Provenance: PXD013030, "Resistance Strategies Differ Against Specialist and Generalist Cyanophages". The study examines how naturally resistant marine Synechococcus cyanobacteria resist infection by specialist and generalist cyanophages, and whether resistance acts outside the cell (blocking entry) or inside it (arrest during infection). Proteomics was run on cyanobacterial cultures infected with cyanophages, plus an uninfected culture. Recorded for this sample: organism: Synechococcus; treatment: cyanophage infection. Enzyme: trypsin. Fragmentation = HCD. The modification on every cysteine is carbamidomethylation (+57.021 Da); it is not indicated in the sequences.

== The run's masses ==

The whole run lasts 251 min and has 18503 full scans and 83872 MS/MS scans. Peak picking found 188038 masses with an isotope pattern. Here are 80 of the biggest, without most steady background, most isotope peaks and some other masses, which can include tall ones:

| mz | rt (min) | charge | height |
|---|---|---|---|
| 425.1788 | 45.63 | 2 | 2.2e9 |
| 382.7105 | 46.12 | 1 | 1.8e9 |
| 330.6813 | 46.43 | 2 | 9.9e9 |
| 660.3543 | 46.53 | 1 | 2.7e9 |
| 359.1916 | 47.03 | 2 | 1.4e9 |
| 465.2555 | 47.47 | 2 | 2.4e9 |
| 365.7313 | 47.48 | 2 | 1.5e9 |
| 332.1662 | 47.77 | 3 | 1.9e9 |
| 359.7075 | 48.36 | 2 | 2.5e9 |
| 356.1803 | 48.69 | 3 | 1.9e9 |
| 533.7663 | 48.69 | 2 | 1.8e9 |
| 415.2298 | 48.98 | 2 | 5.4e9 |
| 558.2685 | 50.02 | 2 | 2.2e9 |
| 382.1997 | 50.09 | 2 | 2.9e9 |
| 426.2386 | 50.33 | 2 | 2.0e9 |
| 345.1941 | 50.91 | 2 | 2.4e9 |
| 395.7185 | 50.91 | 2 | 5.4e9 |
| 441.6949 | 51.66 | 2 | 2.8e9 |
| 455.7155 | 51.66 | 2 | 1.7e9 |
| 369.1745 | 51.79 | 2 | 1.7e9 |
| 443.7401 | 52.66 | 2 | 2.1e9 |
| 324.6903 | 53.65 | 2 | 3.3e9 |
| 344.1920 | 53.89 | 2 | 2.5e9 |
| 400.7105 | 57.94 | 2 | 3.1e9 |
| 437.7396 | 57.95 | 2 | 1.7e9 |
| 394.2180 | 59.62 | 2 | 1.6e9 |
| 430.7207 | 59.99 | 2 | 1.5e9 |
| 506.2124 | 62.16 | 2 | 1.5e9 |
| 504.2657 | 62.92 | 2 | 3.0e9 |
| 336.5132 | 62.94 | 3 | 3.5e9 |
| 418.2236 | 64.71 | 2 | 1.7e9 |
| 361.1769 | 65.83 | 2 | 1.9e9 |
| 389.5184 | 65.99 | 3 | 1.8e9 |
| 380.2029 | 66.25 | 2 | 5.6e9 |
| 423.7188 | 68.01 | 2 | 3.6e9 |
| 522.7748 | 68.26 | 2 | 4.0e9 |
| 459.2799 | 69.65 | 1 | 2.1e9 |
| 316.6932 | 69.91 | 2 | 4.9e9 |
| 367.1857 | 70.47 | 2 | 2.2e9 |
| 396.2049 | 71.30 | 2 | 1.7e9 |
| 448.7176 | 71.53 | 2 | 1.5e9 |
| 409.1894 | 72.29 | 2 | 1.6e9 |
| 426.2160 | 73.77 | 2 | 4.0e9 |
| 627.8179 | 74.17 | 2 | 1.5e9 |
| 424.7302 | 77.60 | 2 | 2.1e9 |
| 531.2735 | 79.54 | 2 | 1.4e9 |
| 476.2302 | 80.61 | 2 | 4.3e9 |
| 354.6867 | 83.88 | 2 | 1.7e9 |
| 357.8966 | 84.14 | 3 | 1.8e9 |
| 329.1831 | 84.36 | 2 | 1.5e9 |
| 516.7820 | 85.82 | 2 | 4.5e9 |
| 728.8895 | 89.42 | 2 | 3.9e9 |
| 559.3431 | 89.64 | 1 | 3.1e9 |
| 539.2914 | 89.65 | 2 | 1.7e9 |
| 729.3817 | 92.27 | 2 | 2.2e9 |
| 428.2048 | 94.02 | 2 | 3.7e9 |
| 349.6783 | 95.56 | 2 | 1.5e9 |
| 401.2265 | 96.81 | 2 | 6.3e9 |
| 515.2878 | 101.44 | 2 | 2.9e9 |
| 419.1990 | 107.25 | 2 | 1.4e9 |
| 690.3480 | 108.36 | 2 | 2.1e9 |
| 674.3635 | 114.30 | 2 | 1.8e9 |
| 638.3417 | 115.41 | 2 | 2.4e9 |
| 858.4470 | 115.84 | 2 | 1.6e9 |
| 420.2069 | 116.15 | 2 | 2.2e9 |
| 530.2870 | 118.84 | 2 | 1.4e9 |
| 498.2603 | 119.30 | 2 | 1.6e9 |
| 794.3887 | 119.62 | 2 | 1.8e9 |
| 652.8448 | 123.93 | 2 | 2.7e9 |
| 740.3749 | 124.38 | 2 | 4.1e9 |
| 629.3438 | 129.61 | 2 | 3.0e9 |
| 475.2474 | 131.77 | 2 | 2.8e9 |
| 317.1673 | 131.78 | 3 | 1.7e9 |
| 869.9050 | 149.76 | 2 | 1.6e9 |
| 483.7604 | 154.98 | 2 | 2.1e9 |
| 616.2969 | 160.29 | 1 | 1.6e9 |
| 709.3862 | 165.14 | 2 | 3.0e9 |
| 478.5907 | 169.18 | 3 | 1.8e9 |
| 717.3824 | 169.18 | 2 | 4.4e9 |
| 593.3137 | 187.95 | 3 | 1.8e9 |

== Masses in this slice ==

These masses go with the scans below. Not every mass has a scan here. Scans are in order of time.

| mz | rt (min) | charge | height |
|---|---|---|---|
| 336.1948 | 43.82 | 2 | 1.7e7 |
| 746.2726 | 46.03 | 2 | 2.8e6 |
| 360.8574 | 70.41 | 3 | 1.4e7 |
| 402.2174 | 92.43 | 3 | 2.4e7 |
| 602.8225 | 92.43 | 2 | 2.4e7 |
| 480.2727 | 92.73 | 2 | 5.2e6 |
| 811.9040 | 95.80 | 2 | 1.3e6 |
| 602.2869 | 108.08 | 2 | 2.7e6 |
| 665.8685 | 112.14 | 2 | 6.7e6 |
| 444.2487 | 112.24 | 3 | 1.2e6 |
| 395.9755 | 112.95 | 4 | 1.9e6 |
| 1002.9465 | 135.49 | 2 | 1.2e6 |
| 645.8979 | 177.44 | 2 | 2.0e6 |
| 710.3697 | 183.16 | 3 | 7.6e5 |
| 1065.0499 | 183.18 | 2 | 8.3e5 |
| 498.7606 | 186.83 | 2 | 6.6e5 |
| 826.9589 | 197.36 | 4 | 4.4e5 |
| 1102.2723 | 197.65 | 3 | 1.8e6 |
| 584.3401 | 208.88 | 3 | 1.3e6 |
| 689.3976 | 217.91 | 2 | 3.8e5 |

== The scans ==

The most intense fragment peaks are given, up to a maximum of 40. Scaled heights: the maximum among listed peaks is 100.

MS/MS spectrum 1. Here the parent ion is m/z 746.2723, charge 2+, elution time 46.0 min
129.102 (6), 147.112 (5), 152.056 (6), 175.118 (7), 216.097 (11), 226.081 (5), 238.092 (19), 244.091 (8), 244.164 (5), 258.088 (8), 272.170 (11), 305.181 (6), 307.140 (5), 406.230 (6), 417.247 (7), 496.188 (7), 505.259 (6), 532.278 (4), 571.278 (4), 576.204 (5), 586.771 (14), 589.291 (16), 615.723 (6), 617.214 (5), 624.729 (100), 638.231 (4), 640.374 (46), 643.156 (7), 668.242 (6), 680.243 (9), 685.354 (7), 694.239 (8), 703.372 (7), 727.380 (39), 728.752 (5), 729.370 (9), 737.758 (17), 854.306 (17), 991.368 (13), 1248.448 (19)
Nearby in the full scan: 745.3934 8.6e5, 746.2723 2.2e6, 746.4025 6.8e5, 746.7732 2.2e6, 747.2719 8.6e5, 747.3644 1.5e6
Explained peaks: y_11^2 (624.729); y_11 (1248.448); parent-17^2 (737.758); y_8 (854.306); y_9 (991.368); a_2 (216.097); y_12-18^2 (680.243); b_2 (244.091); internal-PC (258.088); y_9^2 (496.188); y_1-18 (129.102); y_11-18^2 (615.723); y_6 (668.242); b_2-18 (226.081); y_10^2 (576.204); y_1 (147.112); y_2 (307.140); b_5 (638.231)
Proposed peptides:
1) NEPCHGEGSCGCK | near certain

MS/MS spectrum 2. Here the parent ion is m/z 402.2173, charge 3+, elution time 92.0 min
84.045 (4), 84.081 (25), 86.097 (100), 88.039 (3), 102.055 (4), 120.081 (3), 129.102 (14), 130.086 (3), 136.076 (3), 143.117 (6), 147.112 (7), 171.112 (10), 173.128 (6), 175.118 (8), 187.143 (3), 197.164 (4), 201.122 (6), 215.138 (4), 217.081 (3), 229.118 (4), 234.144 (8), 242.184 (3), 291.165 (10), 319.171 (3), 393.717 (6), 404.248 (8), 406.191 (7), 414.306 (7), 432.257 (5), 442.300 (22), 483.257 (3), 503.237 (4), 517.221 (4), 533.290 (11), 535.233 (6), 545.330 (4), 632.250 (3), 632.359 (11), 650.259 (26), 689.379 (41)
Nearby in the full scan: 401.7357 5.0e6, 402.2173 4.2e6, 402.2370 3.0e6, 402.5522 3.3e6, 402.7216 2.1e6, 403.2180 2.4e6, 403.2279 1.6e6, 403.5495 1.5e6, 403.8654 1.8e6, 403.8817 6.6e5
Explained peaks: Imm-L/I (86.097); y_6 (650.259); Imm-K-17 (84.081); b_4 (442.300); y_1-18 (129.102); y_3 (291.165); y_2 (234.144); y_4 (406.191); y_1 (147.112); a_4 (414.306); internal-LS (201.122); y_5 (535.233); internal-LS-28 (173.128); internal-ID (229.118); Imm-E (102.055); Imm-E-18 (84.045); y_5-18 (517.221); y_1-17 (130.086); b_2 (242.184); y_6-18 (632.250); Imm-D (88.039)
Proposed peptides:
1) KLSIIDEDGSK | near certain
Probable second peptide in the scan: LGVEGISK, charge 2, m/z 401.74; its peaks: b_2 (171.112); y_4 (404.248); y_5 (533.290); y_6 (632.359); y_7 (689.379)

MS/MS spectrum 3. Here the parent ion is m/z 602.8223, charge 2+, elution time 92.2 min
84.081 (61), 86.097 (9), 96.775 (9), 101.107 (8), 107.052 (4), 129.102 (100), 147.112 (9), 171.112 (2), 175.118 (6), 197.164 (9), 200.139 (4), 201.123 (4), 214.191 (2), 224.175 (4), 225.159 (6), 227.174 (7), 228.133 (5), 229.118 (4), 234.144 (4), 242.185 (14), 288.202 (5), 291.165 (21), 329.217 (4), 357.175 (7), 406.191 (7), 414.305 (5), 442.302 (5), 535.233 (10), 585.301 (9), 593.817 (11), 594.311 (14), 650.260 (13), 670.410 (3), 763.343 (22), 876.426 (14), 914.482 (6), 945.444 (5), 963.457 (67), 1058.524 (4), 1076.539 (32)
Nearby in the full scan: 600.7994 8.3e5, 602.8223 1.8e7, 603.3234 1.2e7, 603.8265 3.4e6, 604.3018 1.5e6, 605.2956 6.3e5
The same neutral mass as scan 2, at another charge and at about the same time. The peaks in common include that scan's b_2, b_4, y_1, y_2, y_3, y_4, y_5 and y_6.
Explained peaks: y_1-18 (129.102); y_9 (963.457); Imm-K-17 (84.081); y_10 (1076.539); y_7 (763.343); y_3 (291.165); y_8 (876.426); parent-17^2 (594.311); b_2 (242.185); y_6 (650.260); parent-18^2 (593.817); y_5 (535.233); y_1 (147.112); Imm-L/I (86.097); a_1 (101.107); internal-II (227.174); y_4 (406.191); b_8 (914.482); b_2-17 (225.159); y_9-18 (945.444); b_4 (442.302); a_4 (414.305); b_3 (329.217); b_2-18 (224.175); internal-LS (201.123); internal-ID (229.118); b_10 (1058.524); y_2 (234.144); b_6 (670.410); a_2 (214.191)
Proposed peptides:
1) KLSIIDEDGSK | near certain

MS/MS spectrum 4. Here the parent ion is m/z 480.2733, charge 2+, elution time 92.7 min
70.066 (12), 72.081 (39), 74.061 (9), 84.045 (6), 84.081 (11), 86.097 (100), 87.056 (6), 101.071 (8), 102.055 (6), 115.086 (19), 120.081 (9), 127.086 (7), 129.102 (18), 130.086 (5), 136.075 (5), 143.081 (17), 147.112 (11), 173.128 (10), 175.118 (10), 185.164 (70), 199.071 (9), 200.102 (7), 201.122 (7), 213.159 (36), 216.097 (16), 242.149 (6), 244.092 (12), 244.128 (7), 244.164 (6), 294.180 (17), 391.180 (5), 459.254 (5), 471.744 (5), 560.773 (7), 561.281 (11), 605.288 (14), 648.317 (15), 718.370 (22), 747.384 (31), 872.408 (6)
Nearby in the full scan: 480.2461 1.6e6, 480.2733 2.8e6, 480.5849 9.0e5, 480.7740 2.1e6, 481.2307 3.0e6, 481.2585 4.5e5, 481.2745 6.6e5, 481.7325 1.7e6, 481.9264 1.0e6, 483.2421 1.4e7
Explained peaks: Imm-L/I (86.097); a_2 (185.164); Imm-V (72.081); b_2 (213.159); y_7 (747.384); y_6 (648.317); Imm-K-17 (84.081); y_5 (561.281); internal-DK (244.128); Imm-E-18 (84.045); Imm-E (102.055); y_3 (391.180)
Proposed peptides:
1) VIVSGIDKE | near certain

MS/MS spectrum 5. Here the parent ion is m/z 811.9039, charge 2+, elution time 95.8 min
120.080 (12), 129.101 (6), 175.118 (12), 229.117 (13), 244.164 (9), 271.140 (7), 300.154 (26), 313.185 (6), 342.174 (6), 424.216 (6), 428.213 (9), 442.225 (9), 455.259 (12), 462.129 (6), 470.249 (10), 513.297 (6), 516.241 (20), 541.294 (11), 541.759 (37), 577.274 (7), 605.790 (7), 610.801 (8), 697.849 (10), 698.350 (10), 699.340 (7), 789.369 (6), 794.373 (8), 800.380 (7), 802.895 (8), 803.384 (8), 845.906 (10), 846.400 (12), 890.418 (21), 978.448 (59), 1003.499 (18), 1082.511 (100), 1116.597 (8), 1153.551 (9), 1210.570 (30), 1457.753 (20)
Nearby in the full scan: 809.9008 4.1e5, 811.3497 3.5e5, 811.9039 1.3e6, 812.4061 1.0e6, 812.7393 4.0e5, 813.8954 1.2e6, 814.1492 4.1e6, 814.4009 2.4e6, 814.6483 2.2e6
Explained peaks: y_10 (1082.511); y_10^2 (541.759); b_13 (1210.570); b_3 (300.154); b_2 (229.117); y_1 (175.118); b_6 (541.294); y_14^2 13C (698.350); y_4 (470.249); y_14^2 (697.849); b_12 (1153.551); parent-17^2 (803.384); parent-18^2 (802.895); y_7 (800.380); y_11^2 (577.274); y_12^2 (605.790); internal-ALGA (313.185); a_6 (513.297)
Proposed peptides:
1) VEALGAPGQCGIGHTR | near certain

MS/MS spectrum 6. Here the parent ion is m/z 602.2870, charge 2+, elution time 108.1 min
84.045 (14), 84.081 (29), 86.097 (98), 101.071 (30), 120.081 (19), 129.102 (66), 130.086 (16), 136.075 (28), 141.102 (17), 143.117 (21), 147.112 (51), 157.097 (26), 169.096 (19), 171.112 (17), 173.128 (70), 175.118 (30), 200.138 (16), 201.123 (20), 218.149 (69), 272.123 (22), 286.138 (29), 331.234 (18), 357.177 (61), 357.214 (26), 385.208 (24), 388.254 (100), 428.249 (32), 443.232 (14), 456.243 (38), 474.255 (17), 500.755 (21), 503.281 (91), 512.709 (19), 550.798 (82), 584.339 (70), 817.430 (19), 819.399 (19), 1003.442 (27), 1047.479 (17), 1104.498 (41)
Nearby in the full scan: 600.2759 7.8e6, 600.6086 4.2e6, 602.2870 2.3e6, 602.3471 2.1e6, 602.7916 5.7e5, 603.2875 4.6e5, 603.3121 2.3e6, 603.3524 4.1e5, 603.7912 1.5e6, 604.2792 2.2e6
Explained peaks: Imm-L/I (86.097); a_2 (129.102); y_1 (147.112); y_10 (1104.498); Imm-K-17 (84.081); b_2 (157.097); b_3 (272.123); y_7 (817.430); y_9 (1047.479); y_1-17 (130.086); Imm-E-18 (84.045)
Proposed peptides:
1) VGDDGEEELIK | near certain

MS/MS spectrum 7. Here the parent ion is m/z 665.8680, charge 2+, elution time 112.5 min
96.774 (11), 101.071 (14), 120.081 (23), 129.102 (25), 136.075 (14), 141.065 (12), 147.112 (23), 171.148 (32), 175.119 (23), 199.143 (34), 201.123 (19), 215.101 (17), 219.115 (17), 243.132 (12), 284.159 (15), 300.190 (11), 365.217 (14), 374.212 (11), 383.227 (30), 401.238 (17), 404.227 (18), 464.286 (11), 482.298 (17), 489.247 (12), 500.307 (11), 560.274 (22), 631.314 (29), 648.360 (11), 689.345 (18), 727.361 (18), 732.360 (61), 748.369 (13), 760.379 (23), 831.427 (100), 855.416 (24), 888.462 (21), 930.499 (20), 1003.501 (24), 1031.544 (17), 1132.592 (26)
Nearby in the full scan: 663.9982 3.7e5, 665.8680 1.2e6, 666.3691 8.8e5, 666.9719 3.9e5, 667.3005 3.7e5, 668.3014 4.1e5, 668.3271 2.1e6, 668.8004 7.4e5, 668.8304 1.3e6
Explained peaks: y_9 (831.427); y_8 (732.360); b_2 (199.143); a_2 (171.148); b_4-18 (383.227); y_7 (631.314); y_12 (1132.592); y_1 (175.119); y_6 (560.274); y_10 (930.499); internal-VT (201.123); b_5-18 (482.298); y_11 (1031.544); b_4 (401.238); b_5 (500.307); y_4 (374.212); b_3 (300.190)
Proposed peptides:
1) VVTTVVTAADAAGR | near certain

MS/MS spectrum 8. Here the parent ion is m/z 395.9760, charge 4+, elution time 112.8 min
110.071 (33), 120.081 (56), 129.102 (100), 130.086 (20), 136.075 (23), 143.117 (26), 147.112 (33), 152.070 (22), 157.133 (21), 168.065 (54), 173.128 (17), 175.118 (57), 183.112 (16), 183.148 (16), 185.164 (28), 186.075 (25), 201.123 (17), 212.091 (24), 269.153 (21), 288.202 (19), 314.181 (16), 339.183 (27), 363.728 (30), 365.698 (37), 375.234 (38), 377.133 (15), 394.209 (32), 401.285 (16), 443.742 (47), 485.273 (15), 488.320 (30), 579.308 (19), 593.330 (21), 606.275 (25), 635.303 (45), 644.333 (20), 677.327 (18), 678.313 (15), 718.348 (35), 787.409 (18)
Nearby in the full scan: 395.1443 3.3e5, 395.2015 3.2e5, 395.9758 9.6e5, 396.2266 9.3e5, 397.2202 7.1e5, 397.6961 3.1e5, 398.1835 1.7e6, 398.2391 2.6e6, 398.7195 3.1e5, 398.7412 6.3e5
Explained peaks: y_1-18 (129.102); y_8^2 (443.742); y_6^2 (365.698); Imm-H (110.071); y_1 (147.112); y_7^2 (394.209); y_5 (593.330); y_1-17 (130.086); y_7 (787.409); b_4 (485.273)
Proposed peptides:
1) LKDQPLVGHMTLTK | very likely

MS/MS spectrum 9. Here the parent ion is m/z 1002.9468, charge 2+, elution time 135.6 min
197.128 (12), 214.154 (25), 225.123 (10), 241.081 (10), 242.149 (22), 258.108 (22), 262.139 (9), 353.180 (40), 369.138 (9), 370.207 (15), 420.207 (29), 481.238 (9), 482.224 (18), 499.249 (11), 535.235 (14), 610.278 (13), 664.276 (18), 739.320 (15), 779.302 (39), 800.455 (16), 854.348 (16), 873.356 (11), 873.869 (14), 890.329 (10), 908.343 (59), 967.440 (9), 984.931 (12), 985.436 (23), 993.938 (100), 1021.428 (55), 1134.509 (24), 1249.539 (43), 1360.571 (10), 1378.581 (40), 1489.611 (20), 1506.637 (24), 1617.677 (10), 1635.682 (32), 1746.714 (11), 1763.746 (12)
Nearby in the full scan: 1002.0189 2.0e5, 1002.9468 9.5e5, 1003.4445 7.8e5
Explained peaks: parent-18^2 (993.938); y_8 (908.343); y_9 (1021.428); y_11 (1249.539); y_12 (1378.581); b_3-17 (353.180); y_7 (779.302); y_14 (1635.682); y_4 (420.207); a_2 (214.154); y_13 (1506.637); y_10 (1134.509); internal-QE (258.108); b_2 (242.149); y_13-17 (1489.611); y_6 (664.276); b_4-17 (482.224); b_7-17 (854.348); b_6-17 (739.320); b_3 (370.207); y_5 (535.235); b_5-17 (610.278); y_15 (1763.746); y_15-17 (1746.714); b_4 (499.249); y_12-18 (1360.571); y_14-18 (1617.677); y_8-18 (890.329); b_2-17 (225.123); y_2 (262.139); b_8-17 (967.440); b_4-18 (481.238)
Proposed peptides:
1) QLQEQEDLLEDEDGTDK | near certain

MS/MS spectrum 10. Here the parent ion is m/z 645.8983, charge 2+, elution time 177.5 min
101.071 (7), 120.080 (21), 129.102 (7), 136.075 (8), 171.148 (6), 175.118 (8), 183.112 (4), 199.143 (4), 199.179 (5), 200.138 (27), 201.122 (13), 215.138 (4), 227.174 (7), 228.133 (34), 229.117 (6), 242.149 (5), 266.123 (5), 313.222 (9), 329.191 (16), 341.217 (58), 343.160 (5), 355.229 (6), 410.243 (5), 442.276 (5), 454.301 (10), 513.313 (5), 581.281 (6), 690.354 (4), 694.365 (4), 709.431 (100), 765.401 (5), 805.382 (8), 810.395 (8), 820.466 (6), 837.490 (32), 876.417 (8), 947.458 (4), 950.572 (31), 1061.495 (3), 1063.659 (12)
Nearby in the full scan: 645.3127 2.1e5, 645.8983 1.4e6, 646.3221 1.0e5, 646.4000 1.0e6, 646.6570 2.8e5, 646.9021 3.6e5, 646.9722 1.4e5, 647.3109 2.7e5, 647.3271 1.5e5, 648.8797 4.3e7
Explained peaks: y_7 (709.431); b_3 (341.217); b_2 (228.133); y_8 (837.490); y_9 (950.572); a_2 (200.138); y_3 (329.191); y_10 (1063.659); b_4 (454.301); a_3 (313.222); y_1 (175.118); Imm-Q (101.071); internal-LL (227.174); y_8-17 (820.466); internal-LLQ (355.229); y_5 (513.313); internal-LL-28 (199.179); internal-LQ (242.149); y_4 (442.276)
Proposed peptides:
1) NLLLQPVALPGR | near certain

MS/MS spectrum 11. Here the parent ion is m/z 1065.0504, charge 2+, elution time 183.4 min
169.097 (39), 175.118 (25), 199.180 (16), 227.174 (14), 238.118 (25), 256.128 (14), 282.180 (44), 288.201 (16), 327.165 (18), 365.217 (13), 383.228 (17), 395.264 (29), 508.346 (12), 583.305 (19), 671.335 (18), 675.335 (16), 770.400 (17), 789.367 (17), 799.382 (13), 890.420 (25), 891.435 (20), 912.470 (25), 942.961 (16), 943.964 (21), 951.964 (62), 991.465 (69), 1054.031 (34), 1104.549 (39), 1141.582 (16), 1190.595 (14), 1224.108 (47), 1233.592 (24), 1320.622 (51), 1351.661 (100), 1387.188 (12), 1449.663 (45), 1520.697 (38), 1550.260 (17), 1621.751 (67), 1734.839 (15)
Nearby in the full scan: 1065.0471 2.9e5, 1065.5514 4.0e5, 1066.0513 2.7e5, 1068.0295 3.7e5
Explained peaks: y_8 (991.465); y_14 (1621.751); y_17^2 (951.964); y_11 (1320.622); y_12 (1449.663); internal-LPA (282.180); y_9 (1104.549); internal-PA (169.097); y_13 (1520.697); b_4 (395.264); y_7 (890.420); y_1 (175.118); y_10 (1233.592); internal-PAITAE (583.305); y_6 (789.367); internal-PAIT (383.228); y_17-18^2 (942.961); y_5 (675.335); y_2 (288.201); a_2 (199.180); y_15 (1734.839); b_2 (227.174); b_5 (508.346)
Proposed peptides:
1) LLPAITAESEITTNEEEIR | near certain

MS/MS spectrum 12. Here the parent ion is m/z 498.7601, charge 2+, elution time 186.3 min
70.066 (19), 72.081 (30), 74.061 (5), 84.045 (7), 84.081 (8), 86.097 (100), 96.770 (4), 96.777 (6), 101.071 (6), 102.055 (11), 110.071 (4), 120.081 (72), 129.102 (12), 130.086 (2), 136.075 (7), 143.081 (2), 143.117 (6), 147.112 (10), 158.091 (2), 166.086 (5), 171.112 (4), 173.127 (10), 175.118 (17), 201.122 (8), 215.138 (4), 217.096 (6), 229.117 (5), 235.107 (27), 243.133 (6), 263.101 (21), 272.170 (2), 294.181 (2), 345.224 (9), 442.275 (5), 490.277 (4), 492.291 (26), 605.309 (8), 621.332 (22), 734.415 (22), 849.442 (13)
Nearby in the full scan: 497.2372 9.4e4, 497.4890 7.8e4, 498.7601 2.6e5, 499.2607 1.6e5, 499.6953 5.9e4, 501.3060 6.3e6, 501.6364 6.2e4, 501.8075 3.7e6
Explained peaks: Imm-L/I (86.097); Imm-F (120.081); a_2 (235.107); y_4 (492.291); y_5 (621.332); y_6 (734.415); b_2 (263.101); y_1 (175.118); y_7 (849.442); Imm-E (102.055); y_3 (345.224); internal-DI-28 (201.122); Imm-E-18 (84.045); internal-GL-28 (143.117); internal-IE (243.133); internal-DI (229.117); internal-GL (171.112); internal-IE-28 (215.138); y_1-17 (158.091)
Proposed peptides:
1) FDIEFGLR | near certain

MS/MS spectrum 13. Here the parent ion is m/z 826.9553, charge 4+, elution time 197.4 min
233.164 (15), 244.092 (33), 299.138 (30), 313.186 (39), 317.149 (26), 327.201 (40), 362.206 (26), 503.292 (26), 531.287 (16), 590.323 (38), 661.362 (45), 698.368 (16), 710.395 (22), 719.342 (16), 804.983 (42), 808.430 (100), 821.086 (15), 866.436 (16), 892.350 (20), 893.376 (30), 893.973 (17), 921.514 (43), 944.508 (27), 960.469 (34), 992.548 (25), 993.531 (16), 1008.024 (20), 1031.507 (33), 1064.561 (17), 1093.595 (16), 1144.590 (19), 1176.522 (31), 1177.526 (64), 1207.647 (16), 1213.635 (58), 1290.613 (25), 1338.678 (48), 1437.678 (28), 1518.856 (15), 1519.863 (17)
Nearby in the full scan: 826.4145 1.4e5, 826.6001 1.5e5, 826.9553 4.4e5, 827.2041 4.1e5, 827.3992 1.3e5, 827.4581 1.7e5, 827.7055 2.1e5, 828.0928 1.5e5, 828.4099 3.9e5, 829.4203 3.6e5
Explained peaks: y_8 (808.430); y_7 (661.362); y_9 (921.514); internal-NVI (327.201); b_3 (313.186); y_6 (590.323); b_19^2 (944.508); y_5 (503.292); y_10 (992.548); b_14^2 (710.395); y_18^2 (893.973); b_15 13C (1519.863); y_12 (1207.647); b_15 (1518.856)
Proposed peptides:
1) VNVIGEVAKPGVQQVPSNAPLSQAIFASGGITR | very likely

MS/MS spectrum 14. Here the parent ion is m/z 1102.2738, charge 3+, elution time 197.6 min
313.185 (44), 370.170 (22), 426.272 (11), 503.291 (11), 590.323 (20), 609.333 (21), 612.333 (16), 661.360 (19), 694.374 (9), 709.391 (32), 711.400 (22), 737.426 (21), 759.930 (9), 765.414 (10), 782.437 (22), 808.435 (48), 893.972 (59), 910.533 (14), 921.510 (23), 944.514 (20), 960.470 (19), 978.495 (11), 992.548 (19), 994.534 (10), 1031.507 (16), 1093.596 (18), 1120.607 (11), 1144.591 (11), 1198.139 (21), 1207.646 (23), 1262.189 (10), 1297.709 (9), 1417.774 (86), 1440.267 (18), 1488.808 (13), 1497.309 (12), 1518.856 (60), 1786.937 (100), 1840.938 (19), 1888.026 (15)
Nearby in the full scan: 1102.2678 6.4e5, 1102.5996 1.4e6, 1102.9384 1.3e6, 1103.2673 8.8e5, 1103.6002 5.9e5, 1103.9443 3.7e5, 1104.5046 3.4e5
The same neutral mass as scan 13, in a different charge state and at about the same time. Shared peaks include scan 13's y_5, y_6, y_7, y_8, y_9, y_10, y_12 and y_18^2.
Explained peaks: y_18 (1786.937); y_14 (1417.774); b_15 (1518.856); y_18^2 (893.972); y_8 (808.435); b_3 (313.185); y_14^2 (709.391); y_12 (1207.646); y_9 (921.510); internal-PSNA (370.170); b_7 (711.400); b_8 (782.437); y_24^2 (1198.139); internal-PGVQQV (609.333); b_19^2 (944.514); y_6 (590.323); y_7 (661.360); y_10 (992.548); y_29^2 (1440.267); b_6 (612.333); b_19 (1888.026); b_9 (910.533); y_15 (1488.808); y_11 (1120.607); y_5 (503.291); b_4 (426.272); b_8-17 (765.414); y_25^2 (1262.189); b_15^2 (759.930); y_26^2 (1297.709); b_7-17 (694.374)
Proposed peptides:
1) VNVIGEVAKPGVQQVPSNAPLSQAIFASGGITR | near certain

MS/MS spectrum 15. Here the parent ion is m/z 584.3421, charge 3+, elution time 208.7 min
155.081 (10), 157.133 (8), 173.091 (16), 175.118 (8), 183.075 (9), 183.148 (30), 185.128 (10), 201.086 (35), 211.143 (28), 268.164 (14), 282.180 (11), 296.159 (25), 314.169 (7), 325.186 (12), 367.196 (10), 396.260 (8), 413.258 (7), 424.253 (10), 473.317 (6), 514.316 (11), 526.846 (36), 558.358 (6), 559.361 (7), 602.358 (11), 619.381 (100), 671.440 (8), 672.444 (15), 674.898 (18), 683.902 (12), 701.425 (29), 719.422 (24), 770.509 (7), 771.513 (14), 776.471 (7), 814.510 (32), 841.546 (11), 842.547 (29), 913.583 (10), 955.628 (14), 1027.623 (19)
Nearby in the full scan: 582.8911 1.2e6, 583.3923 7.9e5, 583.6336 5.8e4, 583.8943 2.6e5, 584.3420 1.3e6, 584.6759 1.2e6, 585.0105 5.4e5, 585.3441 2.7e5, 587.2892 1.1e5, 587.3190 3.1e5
Explained peaks: y_11^2 (619.381); b_2 (201.086); y_7 (814.510); y_6 (701.425); b_3-18 (296.159); y_13^2 (719.422); y_9 (1027.623); y_12-18^2 (674.898); a_2 (173.091); y_12^2 (683.902); internal-PLN (325.186); y_5 (602.358); y_9^2 (514.316); b_4-18 (367.196); y_8 (913.583); internal-AI (185.128); internal-PLNV (424.253); b_2-18 (183.075); internal-AI-28 (157.133); y_1 (175.118); b_3 (314.169); y_4 (473.317)
Proposed peptides:
1) EAIAEPLNVIVEAVKR | near certain
Probable second peptide in the scan: IPLAVLAGIAVK, charge 2, m/z 582.89; its peaks: b_2 (211.143); y_6 (558.358); y_7 (671.440); y_8 (770.509); y_9 (841.546)

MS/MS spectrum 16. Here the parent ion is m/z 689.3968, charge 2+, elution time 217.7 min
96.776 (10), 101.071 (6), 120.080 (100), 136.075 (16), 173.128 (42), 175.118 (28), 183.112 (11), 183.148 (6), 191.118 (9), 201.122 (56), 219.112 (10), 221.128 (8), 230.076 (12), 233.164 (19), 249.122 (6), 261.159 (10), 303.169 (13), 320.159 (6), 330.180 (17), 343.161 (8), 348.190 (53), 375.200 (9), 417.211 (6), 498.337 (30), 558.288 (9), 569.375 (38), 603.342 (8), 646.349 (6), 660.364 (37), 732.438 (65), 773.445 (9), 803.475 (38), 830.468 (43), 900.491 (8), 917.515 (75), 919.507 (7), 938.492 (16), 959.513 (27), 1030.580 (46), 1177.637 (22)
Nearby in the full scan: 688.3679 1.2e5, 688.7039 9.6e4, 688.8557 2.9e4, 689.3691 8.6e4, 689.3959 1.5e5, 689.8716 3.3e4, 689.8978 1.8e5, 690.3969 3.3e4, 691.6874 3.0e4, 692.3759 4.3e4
Explained peaks: Imm-F (120.080); y_8 (917.515); y_6 (732.438); b_2 (201.122); b_3 (348.190); a_2 (173.128); y_5 (569.375); y_7 (803.475); y_4 (498.337); y_1 (175.118); internal-LF-28 (233.164); b_3-18 (330.180); Imm-Y (136.075); b_2-18 (183.112); internal-LF (261.159); internal-FLN (375.200); b_5-17 (558.288); y_8-17 (900.491); b_6 (646.349)
Proposed peptides:
1) SLFLNAYAPLLR | near certain
Probable second peptide in the scan: VTFAEGLGSLLDR, charge 2, m/z 689.37; its peaks: y_5 (603.342); y_6 (660.364); y_7 (773.445); y_8 (830.468); y_9 (959.513)

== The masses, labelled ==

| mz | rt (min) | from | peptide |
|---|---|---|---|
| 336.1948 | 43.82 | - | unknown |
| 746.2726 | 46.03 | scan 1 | NEPCHGEGSCGCK |
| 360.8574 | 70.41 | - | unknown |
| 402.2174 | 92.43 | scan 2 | KLSIIDEDGSK |
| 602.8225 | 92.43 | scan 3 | KLSIIDEDGSK |
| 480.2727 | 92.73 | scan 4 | VIVSGIDKE |
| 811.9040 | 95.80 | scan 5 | VEALGAPGQCGIGHTR |
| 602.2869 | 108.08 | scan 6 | VGDDGEEELIK |
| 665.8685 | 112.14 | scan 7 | VVTTVVTAADAAGR |
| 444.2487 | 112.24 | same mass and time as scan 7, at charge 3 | VVTTVVTAADAAGR |
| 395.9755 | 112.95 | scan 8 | LKDQPLVGHMTLTK |
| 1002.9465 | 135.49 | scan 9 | QLQEQEDLLEDEDGTDK |
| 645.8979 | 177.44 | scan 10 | NLLLQPVALPGR |
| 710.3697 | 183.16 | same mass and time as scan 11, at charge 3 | LLPAITAESEITTNEEEIR |
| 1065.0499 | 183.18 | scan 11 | LLPAITAESEITTNEEEIR |
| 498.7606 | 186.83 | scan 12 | FDIEFGLR |
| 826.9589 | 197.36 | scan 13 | VNVIGEVAKPGVQQVPSNAPLSQAIFASGGITR |
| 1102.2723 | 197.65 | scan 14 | VNVIGEVAKPGVQQVPSNAPLSQAIFASGGITR |
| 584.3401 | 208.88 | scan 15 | EAIAEPLNVIVEAVKR |
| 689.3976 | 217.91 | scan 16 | SLFLNAYAPLLR |